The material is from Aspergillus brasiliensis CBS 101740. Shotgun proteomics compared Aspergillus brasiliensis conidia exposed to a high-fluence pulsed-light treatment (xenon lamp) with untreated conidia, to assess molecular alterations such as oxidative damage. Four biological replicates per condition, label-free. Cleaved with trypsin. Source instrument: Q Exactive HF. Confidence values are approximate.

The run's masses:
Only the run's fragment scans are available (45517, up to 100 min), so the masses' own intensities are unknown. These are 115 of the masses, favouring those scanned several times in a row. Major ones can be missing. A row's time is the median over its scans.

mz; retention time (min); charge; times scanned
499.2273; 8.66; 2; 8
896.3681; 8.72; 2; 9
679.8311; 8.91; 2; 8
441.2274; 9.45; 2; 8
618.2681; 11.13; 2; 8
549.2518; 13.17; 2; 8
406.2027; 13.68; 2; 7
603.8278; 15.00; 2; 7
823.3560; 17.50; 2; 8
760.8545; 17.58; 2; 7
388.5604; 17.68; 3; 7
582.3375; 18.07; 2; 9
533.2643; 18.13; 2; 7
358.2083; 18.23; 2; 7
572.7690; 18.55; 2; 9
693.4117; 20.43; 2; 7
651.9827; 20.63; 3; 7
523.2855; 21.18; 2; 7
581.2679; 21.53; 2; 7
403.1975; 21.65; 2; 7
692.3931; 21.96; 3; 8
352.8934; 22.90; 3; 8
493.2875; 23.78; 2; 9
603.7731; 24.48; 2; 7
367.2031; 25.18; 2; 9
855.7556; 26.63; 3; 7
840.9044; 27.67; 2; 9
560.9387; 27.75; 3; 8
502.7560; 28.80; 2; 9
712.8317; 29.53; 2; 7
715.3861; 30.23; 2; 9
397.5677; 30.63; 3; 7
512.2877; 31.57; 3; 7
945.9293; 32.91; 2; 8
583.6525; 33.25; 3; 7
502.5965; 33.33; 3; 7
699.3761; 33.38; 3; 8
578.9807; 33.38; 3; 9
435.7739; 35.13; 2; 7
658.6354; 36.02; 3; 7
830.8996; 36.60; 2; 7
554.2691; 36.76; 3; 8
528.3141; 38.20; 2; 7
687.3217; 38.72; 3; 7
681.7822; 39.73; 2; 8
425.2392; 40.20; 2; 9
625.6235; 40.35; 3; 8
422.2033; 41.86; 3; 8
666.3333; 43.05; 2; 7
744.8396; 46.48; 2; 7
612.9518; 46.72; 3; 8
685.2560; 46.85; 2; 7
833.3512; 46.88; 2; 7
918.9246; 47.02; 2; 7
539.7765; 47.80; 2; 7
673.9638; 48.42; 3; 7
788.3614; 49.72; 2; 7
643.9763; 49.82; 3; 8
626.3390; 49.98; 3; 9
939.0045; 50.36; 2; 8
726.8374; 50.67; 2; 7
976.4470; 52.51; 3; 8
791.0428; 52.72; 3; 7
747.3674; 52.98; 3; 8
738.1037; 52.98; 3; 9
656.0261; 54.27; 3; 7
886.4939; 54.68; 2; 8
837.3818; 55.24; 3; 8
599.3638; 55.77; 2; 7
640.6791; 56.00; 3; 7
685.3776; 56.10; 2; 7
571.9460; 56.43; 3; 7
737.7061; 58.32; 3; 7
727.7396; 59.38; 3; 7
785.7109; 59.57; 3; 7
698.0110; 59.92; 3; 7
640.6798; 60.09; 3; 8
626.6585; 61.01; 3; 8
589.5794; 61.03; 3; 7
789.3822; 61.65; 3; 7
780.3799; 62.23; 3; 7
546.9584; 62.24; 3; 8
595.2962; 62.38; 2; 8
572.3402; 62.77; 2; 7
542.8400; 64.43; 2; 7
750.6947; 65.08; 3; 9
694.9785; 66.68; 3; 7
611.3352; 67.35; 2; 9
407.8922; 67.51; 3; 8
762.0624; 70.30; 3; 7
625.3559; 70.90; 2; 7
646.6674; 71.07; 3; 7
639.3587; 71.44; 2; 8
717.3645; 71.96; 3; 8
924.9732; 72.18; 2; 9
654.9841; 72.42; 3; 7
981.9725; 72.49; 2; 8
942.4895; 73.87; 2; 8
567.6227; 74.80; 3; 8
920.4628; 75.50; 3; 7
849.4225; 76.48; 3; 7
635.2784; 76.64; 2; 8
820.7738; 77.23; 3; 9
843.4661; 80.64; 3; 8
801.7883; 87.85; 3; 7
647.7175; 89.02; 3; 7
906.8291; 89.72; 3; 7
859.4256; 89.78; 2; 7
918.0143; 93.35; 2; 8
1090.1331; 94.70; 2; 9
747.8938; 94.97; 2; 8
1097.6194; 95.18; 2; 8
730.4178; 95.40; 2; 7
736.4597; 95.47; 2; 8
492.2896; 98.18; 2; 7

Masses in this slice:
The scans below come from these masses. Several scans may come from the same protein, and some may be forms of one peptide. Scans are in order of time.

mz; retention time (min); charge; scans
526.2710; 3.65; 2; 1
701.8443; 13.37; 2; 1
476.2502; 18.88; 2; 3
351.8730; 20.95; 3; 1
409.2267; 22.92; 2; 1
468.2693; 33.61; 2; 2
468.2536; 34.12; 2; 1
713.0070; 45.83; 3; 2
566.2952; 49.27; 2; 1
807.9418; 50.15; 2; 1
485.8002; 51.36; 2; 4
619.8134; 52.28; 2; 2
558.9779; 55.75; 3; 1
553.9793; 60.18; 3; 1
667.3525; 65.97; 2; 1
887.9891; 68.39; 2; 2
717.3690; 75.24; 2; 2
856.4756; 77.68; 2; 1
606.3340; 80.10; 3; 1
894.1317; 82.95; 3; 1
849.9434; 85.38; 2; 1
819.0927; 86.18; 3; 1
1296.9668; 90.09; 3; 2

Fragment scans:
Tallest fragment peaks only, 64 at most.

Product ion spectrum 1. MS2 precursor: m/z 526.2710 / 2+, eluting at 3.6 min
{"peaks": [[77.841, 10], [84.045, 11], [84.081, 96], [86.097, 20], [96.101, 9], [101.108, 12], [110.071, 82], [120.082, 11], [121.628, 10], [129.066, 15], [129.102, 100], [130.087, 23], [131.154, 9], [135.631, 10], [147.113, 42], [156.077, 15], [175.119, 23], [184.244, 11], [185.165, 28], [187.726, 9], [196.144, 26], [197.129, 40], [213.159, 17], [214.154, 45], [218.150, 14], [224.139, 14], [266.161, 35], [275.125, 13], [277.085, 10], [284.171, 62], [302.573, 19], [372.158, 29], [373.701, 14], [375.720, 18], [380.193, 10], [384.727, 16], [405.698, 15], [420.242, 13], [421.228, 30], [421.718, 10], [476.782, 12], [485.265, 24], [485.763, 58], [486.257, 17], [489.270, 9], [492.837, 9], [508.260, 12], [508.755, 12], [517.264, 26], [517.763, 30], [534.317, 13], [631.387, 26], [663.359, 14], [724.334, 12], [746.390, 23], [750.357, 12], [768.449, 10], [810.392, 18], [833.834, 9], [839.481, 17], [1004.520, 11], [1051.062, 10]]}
Proposed peptide: QIM(ox)ELHHK 0.99
Peak assignments: y1-H2O 129.102; imm K-NH3 84.081; imm H 110.071; y2 284.171; a2 214.154; y1 147.113; y2-H2O 266.161; y3 421.228; precursor-NH3^2+ 517.763; b3-NH3 372.158; precursor-H2O^2+ 517.264; y6-CH4SO 746.390; y1-NH3 130.087; imm L/I 86.097; y6 810.392; y6^2+ 405.698; y6-CH4SO^2+ 373.701; y5 663.359; b2-H2O 224.139; y4 534.317; imm K 101.108; b6-H2O 750.357; imm E-H2O 84.045; ELH internal 380.193

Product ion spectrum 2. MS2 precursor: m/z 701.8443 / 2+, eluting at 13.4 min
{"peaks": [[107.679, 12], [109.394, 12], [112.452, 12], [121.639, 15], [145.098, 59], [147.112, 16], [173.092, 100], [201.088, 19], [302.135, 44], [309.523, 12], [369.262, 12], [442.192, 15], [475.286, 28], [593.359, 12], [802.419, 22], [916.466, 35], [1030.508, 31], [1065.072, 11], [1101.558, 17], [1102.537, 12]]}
Proposed peptide: TAEANNTPESQIK 0.99
Peak assignments: b2 173.092; a2 145.098; b3 302.135; y8 916.466; y9 1030.508; y4 475.286; y7 802.419; AE internal 201.088; y10 1101.558; y1 147.112; NTPE internal 442.192

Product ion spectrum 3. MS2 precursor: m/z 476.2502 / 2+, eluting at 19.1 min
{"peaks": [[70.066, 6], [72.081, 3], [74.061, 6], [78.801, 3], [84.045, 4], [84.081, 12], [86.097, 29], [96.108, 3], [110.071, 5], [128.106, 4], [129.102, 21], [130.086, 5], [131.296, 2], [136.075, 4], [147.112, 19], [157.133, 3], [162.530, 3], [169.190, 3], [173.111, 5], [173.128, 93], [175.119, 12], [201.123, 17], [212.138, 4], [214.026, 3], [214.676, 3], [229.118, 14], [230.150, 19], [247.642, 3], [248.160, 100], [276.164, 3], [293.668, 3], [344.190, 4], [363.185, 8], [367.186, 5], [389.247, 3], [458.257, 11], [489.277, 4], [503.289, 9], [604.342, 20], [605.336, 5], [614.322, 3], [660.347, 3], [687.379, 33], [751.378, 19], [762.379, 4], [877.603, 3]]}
Proposed peptide: SIM(ox)TNLTR 0.99
Peak assignments: a2 173.128; y6-CH4SO 687.379; imm L/I 86.097; y5 604.342; y6 751.378; b2 201.123; y1 175.119; y4 503.289; imm T 74.061; y6-H2O^2+ 367.186; y2 276.164; y3 389.247; y5-H2O^2+ 293.668

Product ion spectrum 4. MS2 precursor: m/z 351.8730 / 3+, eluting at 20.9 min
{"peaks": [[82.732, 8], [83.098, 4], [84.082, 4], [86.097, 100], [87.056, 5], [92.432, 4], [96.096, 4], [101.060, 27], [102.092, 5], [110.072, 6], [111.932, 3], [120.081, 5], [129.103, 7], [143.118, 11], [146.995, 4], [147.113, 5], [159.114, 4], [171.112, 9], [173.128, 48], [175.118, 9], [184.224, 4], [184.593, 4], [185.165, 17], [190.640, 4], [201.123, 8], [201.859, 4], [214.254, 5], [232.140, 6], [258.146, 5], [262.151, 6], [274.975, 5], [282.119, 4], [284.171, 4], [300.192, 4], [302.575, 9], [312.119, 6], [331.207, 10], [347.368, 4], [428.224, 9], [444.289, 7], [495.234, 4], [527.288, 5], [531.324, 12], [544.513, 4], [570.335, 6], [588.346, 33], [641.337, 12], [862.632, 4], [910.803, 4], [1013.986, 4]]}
Proposed peptide: VISINVSGHK 0.99
Peak assignments: imm L/I 86.097; a2 185.165; y6 641.337; y4 428.224; y1-H2O 129.103; imm H 110.072; imm N 87.056; y5 527.288; y1 147.113; SGH internal 282.119; b3 300.192; y2 284.171; imm K-NH3 84.082

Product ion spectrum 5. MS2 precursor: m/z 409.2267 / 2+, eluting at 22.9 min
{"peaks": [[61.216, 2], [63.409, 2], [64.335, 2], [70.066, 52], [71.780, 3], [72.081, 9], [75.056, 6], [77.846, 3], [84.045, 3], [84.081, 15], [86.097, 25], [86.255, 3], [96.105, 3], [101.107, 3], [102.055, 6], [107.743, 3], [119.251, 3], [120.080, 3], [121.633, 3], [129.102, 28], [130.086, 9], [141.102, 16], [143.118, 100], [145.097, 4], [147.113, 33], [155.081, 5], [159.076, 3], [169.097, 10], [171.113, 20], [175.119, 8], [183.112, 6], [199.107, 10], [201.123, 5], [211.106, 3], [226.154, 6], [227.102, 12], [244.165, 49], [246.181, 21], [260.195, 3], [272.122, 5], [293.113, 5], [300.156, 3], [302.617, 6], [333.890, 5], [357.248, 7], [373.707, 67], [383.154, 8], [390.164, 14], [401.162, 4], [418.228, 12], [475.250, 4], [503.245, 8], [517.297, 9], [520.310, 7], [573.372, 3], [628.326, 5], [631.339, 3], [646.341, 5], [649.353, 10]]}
Proposed peptide: APEYLPK 0.99
Peak assignments: y6^2+ 373.707; imm P 70.066; y2 244.165; y1 147.113; y1-H2O 129.102; imm L/I 86.097; a2 141.102; imm K-NH3 84.081; PEY internal 390.164; PE internal 227.102; PE-CO internal 199.107; y5 649.353; b2 169.097; y1-NH3 130.086; y4 520.310; y3 357.248; y2-H2O 226.154; imm E 102.055; EY internal 293.113; imm E-H2O 84.045; y5-H2O 631.339; imm K 101.107

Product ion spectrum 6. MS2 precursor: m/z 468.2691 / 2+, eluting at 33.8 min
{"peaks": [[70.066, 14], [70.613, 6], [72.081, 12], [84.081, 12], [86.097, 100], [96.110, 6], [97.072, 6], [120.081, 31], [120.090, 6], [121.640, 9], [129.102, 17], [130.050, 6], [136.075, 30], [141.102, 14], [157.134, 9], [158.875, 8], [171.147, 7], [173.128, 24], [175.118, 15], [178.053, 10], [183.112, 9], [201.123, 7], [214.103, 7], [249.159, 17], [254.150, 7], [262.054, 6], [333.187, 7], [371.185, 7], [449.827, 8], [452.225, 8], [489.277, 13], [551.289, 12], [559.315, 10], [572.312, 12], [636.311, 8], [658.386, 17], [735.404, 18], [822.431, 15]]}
Proposed peptide: ISALVNYR 0.98
Peak assignments: imm L/I 86.097; imm Y 136.075; a2 173.128; y6 735.404; y7 822.431; y1 175.118; imm V 72.081; y4 551.289; b2-H2O 183.112; y3 452.225; b2 201.123; b3-H2O 254.150

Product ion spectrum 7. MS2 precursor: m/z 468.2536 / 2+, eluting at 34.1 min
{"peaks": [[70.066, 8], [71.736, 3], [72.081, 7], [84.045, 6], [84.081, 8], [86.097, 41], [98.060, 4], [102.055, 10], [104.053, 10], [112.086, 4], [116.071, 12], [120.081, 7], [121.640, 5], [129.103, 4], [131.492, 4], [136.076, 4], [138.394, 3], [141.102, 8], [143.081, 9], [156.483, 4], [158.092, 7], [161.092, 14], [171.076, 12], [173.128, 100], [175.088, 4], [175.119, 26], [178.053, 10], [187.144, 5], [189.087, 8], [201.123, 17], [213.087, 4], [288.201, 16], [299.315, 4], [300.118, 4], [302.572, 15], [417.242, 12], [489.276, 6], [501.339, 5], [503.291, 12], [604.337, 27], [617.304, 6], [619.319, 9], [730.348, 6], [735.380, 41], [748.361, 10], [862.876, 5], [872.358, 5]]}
Against scan 3, this peptide measures about 15.99 Da lighter. The peaks in common include that scan's b2, y1, y4 and y5. Moved by the same mass: that scan's y6 to 735.380.
Proposed peptide: SIMTNLTR 0.95
Peak assignments: a2 173.128; imm L/I 86.097; y6 735.380; y5 604.337; y1 175.119; b2 201.123; y4 503.291; imm M 104.053; y1-NH3 158.092; imm R-NH3 112.086

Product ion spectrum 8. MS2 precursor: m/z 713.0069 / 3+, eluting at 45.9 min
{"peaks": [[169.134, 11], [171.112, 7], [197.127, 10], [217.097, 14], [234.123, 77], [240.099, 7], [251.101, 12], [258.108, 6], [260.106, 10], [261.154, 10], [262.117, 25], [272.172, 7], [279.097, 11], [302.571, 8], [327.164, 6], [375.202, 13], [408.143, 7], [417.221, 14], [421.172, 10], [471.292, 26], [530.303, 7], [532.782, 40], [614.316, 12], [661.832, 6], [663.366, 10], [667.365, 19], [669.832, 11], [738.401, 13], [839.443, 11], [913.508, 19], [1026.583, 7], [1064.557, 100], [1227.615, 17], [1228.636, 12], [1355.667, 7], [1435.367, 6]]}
Proposed peptide: NFIDYEQYPQTAHIQNR 0.99
Peak assignments: y9 1064.557; a2 234.123; y9^2+ 532.782; b2 262.117; y5 667.365; y10 1227.615; y3 417.221; y6 738.401; b3 375.202; DY-CO internal 251.101; y10^2+ 614.316; y11-NH3^2+ 669.832; y7 839.443; DY internal 279.097; YEQ internal 421.172; y4 530.303; DYE internal 408.143; EQ-H2O internal 240.099; y11 1355.667; PQT internal 327.164; EQ internal 258.108

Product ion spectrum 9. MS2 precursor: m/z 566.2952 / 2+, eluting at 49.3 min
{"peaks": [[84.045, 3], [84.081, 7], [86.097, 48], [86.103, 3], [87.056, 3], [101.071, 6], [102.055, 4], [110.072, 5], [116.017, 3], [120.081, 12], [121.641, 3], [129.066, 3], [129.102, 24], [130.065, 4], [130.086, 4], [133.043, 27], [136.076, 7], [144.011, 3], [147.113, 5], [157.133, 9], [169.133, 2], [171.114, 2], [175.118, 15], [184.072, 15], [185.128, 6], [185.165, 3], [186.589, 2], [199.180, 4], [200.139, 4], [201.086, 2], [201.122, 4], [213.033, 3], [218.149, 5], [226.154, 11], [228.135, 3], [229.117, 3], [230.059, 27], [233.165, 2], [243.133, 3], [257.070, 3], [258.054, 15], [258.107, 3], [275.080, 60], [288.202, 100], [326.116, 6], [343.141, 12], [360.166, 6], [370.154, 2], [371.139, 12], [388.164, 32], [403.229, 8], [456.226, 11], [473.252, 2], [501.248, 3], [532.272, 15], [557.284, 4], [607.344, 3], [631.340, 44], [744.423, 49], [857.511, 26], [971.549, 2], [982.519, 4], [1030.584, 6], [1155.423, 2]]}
Proposed peptide: C(cam)NLLVEDIR 0.99
Peak assignments: y2 288.202; b2 275.080; y6 744.423; imm L/I 86.097; y5 631.340; b3 388.164; a1 133.043; y7 857.511; b2-NH3 258.054; y1 175.118; y4 532.272; b3-NH3 371.139; y3 403.229; a3 360.166; imm E 102.055; precursor-H2O^2+ 557.284; NL-CO internal 200.139; VE-CO internal 201.122; imm N 87.056; NL internal 228.135; b2-H2O 257.070; VE internal 229.117; b4 501.248; imm E-H2O 84.045; a4 473.252; b3-H2O 370.154; y8 971.549

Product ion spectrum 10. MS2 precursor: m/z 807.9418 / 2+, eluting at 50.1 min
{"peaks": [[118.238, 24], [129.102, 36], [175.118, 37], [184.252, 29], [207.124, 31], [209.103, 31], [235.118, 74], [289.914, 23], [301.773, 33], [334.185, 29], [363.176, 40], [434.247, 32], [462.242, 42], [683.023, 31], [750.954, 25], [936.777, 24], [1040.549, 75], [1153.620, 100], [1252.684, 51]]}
Proposed peptide: GAPHVIGQYYQLIR 0.90
Peak assignments: y9 1153.620; y8 1040.549; PH internal 235.118; y10 1252.684; b5 462.242; b4 363.176; y1 175.118; a5 434.247; PH-CO internal 207.124; PHV internal 334.185

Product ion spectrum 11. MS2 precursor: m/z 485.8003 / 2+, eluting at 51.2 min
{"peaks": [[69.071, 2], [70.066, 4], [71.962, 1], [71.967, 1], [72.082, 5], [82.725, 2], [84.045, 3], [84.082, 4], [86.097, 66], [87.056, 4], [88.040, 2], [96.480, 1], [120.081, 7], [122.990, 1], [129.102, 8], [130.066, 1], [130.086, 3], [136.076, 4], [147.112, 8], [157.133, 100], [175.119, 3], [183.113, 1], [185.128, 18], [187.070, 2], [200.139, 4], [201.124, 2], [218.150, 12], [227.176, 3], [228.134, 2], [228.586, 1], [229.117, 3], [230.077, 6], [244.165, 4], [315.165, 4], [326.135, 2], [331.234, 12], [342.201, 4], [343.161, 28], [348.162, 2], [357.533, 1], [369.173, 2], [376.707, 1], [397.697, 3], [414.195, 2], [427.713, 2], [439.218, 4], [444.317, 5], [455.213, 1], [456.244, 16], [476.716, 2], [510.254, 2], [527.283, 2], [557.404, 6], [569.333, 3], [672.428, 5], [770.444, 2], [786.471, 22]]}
Proposed peptide: AINDLLIAK 0.99
Peak assignments: a2 157.133; imm L/I 86.097; IND internal 343.161; y7 786.471; b2 185.128; INDL internal 456.244; y3 331.234; y2 218.150; y1 147.112; y1-H2O 129.102; y5 557.404; ND internal 230.077; y4 444.317; y6 672.428; imm K-NH3 84.082; y2-H2O 200.139; DLL internal 342.201; imm N 87.056; y1-NH3 130.086; LL internal 227.176; DL internal 229.117; y2-NH3 201.124; b5 527.283; imm D 88.040; IN internal 228.134; b4 414.195; b5-NH3 510.254

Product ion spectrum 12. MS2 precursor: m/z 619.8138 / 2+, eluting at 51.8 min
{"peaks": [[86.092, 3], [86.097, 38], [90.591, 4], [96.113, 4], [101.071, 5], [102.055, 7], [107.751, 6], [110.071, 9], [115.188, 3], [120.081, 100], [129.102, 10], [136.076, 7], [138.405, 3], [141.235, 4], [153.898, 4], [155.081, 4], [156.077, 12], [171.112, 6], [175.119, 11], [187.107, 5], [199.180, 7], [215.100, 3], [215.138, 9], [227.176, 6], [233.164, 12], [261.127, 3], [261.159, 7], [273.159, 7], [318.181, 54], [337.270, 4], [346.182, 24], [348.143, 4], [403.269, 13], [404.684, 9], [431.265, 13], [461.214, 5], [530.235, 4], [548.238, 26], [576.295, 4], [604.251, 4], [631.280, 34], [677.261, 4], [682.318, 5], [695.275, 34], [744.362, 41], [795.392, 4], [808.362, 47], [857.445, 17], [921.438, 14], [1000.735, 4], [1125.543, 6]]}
Proposed peptide: LGFIIM(ox)SDGGGR 0.99
Peak assignments: imm F 120.081; b3 318.181; y8 808.362; y8-CH4SO 744.362; imm L/I 86.097; y7-CH4SO 631.280; y7 695.275; y6 548.238; y4 346.182; y9-CH4SO 857.445; y9 921.438; b4 431.265; a4 403.269; FI-CO internal 233.164; y1 175.119; y8^2+ 404.684; II-CO internal 199.180; FI internal 261.159; y11 1125.543; II internal 227.176; b2 171.112; y5 461.214; y7-H2O 677.261; y7^2+ 348.143; y6-H2O 530.235; IM(ox) internal 261.127

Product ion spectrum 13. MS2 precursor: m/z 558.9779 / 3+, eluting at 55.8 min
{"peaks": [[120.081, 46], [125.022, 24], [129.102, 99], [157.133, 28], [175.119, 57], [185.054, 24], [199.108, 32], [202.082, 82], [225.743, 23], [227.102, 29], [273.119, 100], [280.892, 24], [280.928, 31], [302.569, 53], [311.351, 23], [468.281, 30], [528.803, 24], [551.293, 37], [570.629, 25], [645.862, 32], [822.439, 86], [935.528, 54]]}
Relative to scan 6, this peptide measures about 739.39 Da heavier. Recurring here: that scan's y1, y4 and y7.
Proposed peptide: SNALPEKISALVNYR 0.90
Peak assignments: b3 273.119; y7 822.439; b2 202.082; y1 175.119; y8 935.528; y4 551.293; PE-CO internal 199.108; LPEK internal 468.281; PE internal 227.102; b2-NH3 185.054

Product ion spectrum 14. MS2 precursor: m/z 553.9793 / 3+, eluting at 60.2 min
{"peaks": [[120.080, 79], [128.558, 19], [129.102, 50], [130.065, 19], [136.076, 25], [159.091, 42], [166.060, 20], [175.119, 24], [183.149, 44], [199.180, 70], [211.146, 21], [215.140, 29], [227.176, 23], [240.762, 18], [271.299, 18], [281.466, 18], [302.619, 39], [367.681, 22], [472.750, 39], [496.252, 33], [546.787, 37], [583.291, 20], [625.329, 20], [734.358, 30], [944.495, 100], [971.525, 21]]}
Proposed peptide: LLQTLFPLTHSYAR 0.90
Peak assignments: y8 944.495; imm F 120.080; a2 199.180; PL-CO internal 183.149; y8^2+ 472.750; y4 496.252; y6 734.358; TL internal 215.140; imm Y 136.076; y1 175.119; b2 227.176; y6^2+ 367.681; PL internal 211.146

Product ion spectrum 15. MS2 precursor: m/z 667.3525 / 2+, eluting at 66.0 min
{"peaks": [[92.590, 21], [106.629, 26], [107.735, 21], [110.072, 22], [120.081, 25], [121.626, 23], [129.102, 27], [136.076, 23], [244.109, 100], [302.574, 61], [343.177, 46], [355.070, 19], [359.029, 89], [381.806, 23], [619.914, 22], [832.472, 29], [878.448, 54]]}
Proposed peptide: GWVIPAYTMAPK 0.90
Peak assignments: b2 244.109; y8 878.448; b3 343.177; y1-H2O 129.102; imm Y 136.076

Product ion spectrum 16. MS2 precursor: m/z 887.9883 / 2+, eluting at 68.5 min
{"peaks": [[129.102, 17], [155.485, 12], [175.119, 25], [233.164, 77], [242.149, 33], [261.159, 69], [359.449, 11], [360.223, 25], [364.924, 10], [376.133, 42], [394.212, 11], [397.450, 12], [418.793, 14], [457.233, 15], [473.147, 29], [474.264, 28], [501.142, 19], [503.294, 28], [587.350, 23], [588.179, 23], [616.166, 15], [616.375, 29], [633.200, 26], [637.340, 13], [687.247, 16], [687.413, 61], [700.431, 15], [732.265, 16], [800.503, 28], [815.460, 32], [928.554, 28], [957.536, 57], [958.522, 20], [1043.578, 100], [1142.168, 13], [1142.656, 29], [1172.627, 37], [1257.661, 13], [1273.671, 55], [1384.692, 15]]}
Proposed peptide: FILQTSQAADIINGGVK 0.99
Peak assignments: a2 233.164; b2 261.159; y10 957.536; y13 1273.671; y12 1172.627; LQ internal 242.149; y8 815.460; y5 474.264; y4 360.223; y6 587.350; y1-H2O 129.102; y7 700.431; y14-NH3 1384.692; y13^2+ 637.340

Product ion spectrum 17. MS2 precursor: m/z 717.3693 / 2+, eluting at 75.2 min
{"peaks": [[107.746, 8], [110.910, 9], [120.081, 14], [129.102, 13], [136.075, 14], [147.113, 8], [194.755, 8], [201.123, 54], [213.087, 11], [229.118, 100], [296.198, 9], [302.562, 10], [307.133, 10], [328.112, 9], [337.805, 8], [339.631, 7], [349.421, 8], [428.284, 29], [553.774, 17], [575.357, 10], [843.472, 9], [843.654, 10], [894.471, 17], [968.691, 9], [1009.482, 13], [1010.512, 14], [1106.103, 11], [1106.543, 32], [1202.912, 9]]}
Proposed peptide: VEVPDDGFFPALK 0.99
Peak assignments: b2 229.118; a2 201.123; y10 1106.543; y4 428.284; y8 894.471; y10^2+ 553.774; imm F 120.081; y1-H2O 129.102; y9 1009.482; PD internal 213.087; y5 575.357; PDD internal 328.112; y1 147.113

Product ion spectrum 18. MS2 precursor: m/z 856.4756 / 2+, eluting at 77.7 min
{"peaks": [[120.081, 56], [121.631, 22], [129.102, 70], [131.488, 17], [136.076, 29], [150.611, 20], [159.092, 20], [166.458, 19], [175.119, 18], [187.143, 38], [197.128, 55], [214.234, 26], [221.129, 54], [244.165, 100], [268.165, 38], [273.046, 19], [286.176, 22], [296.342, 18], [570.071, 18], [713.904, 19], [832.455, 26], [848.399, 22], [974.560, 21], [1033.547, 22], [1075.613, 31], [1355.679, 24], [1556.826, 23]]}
Proposed peptide: no peptide assigned

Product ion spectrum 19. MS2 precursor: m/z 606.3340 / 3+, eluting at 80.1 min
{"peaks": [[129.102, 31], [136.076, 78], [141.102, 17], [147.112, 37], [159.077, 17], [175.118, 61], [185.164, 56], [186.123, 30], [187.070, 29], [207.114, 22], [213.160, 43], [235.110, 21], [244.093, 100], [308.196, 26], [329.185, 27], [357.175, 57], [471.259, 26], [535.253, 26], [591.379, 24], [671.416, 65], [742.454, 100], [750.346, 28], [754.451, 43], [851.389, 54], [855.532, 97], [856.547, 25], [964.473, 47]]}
Proposed peptide: LVAPPLYVLTSQC(cam)LDK 0.99
Peak assignments: imm Y 136.076; a2 185.164; y7 851.389; y8 964.473; b7 754.451; b2 213.160; y1 147.112; y1-H2O 129.102; y6 750.346; y4 535.253; PPLY internal 471.259; PPL internal 308.196; b6 591.379
Probably co-isolated: DAGLIAGLNVLR [z=2] - y1 175.118; b2 187.070; b3 244.093; b4 357.175; y6 671.416; y7 742.454

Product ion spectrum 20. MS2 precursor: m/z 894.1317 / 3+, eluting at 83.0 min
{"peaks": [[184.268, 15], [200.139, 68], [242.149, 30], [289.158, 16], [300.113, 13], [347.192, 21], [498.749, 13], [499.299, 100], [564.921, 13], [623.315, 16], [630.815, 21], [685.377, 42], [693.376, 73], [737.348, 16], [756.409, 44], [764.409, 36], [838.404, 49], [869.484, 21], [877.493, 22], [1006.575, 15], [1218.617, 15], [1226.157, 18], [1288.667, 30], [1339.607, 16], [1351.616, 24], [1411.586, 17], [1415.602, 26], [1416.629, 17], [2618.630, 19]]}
Proposed peptide: HVAEATQTPLETLYQQIAWPLNR as its M+1 isotope 0.90
Peak assignments: y4 499.299; b8 838.404; y6 756.409; y5 685.377; y10 1288.667; QI internal 242.149; b12-H2O^2+ 630.815; y7 869.484; y2 289.158; b7 737.348

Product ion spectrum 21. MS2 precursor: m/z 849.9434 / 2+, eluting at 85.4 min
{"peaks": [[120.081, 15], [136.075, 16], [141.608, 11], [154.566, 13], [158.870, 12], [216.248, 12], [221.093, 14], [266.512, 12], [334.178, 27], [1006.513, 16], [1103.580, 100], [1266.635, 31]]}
Proposed peptide: YGLVYPGVGWVFWR 0.90
Peak assignments: y9 1103.580; y10 1266.635; b3 334.178; y8 1006.513; imm Y 136.075; imm F 120.081; b2 221.093

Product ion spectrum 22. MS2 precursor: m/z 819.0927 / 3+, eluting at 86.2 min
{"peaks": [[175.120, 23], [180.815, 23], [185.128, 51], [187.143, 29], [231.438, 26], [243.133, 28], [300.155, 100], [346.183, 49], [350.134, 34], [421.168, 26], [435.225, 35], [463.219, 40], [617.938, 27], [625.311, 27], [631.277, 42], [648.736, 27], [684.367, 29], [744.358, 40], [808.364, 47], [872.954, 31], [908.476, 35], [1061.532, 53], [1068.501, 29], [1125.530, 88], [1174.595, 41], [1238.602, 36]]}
Compared with scan 12, the neutral mass is about 1216.64 Da heavier. The peaks in common include scan 12's y1, y4, y8 and y11.
Proposed peptide: IADYLAAELEKLGFIIM(ox)SDGGGR 0.90
Peak assignments: b3 300.155; y11 1125.530; y11-CH4SO 1061.532; b2 185.128; y4 346.183; y8 808.364; y7-CH4SO 631.277; b4 463.219; y8-CH4SO 744.358; y12 1238.602; a4 435.225; ADY internal 350.134; y10 1068.501; EL internal 243.133; y1 175.120

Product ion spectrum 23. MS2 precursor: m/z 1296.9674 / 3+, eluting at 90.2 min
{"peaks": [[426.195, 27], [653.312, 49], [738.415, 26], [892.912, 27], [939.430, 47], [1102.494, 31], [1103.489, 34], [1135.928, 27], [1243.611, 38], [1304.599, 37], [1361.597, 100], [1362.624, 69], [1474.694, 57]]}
Proposed peptide: YVIDPQEAVDLVDENTVGIC(cam)AILGTTYTGQYEDVK 0.60
Peak assignments: y12 1361.597; y13 1474.694; y5 653.312; y8 939.430; b11 1243.611; y11 1304.599; y9 M+1 1103.489; y9 1102.494; PQEA internal 426.195

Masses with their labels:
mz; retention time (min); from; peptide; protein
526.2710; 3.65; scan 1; QIM(ox)ELHHK; Superoxide dismutase (A0A1L9URV2)
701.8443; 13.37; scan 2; TAEANNTPESQIK; Eukaryotic translation initiation factor 2 subunit alpha (A0A1L9UW80)
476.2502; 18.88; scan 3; SIM(ox)TNLTR; Glutamate decarboxylase (A0A1L9UAY6)
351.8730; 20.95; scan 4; VISINVSGHK; Glutamate decarboxylase (A0A1L9UAY6)
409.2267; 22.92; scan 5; APEYLPK; Glutamate decarboxylase (A0A1L9UAY6)
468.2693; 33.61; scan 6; ISALVNYR; Peptidase M20 dimerisation domain-containing protein (A0A1L9UV00)
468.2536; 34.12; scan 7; SIMTNLTR; Glutamate decarboxylase (A0A1L9UAY6)
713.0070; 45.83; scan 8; NFIDYEQYPQTAHIQNR; Glutamate decarboxylase (A0A1L9UAY6)
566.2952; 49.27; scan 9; C(cam)NLLVEDIR; Glutamate decarboxylase (A0A1L9UAY6)
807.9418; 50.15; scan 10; GAPHVIGQYYQLIR; Glutamate decarboxylase (A0A1L9UAY6)
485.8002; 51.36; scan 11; AINDLLIAK; Glutamate decarboxylase (A0A1L9UAY6)
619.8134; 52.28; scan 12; LGFIIM(ox)SDGGGR; Glutamate decarboxylase (A0A1L9UAY6)
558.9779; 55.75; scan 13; SNALPEKISALVNYR; Peptidase M20 dimerisation domain-containing protein (A0A1L9UV00)
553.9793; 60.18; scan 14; LLQTLFPLTHSYAR; Peptidase M20 dimerisation domain-containing protein (A0A1L9UV00)
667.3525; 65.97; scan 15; GWVIPAYTMAPK; Glutamate decarboxylase (A0A1L9UAY6)
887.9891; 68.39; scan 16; FILQTSQAADIINGGVK; Peptidase M20 dimerisation domain-containing protein (A0A1L9UV00)
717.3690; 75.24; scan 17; VEVPDDGFFPALK; Peptidase M20 dimerisation domain-containing protein (A0A1L9UV00)
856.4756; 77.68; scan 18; unknown; -
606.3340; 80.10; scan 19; LVAPPLYVLTSQC(cam)LDK; Eukaryotic translation initiation factor 2 subunit alpha (A0A1L9UW80)
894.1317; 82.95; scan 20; HVAEATQTPLETLYQQIAWPLNR as its M+1 isotope; Eukaryotic translation initiation factor 2 subunit alpha (A0A1L9UW80)
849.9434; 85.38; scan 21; YGLVYPGVGWVFWR; Glutamate decarboxylase (A0A1L9UAY6)
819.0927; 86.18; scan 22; IADYLAAELEKLGFIIM(ox)SDGGGR; Glutamate decarboxylase (A0A1L9UAY6)
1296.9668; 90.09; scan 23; YVIDPQEAVDLVDENTVGIC(cam)AILGTTYTGQYEDVK (uncertain); Glutamate decarboxylase (A0A1L9UAY6), if the peptide is right

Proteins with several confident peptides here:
- Scans 2, 19 and 20: 3 peptides of Eukaryotic translation initiation factor 2 subunit alpha (ASPBRDRAFT_38217, A0A1L9UW80). These scans cover residues 114-136, 207-219 and 222-237 of its 308 residues.
- Scans 3, 4, 5, 7, 8, 9, 10, 11, 12, 15, 21 and 22: 11 peptides of Glutamate decarboxylase (ASPBRDRAFT_46120, A0A1L9UAY6). These scans cover residues 98-114, 242-250, 283-313, 336-349, 357-387, 417-428 and 448-456 of its 509 residues. Scan 23 may belong here too.
- Scans 6, 13, 14, 16 and 17: 5 peptides of Peptidase M20 dimerisation domain-containing protein (ASPBRDRAFT_51250, A0A1L9UV00). These scans cover residues 49-61, 107-120 and 366-397 of its 577 residues.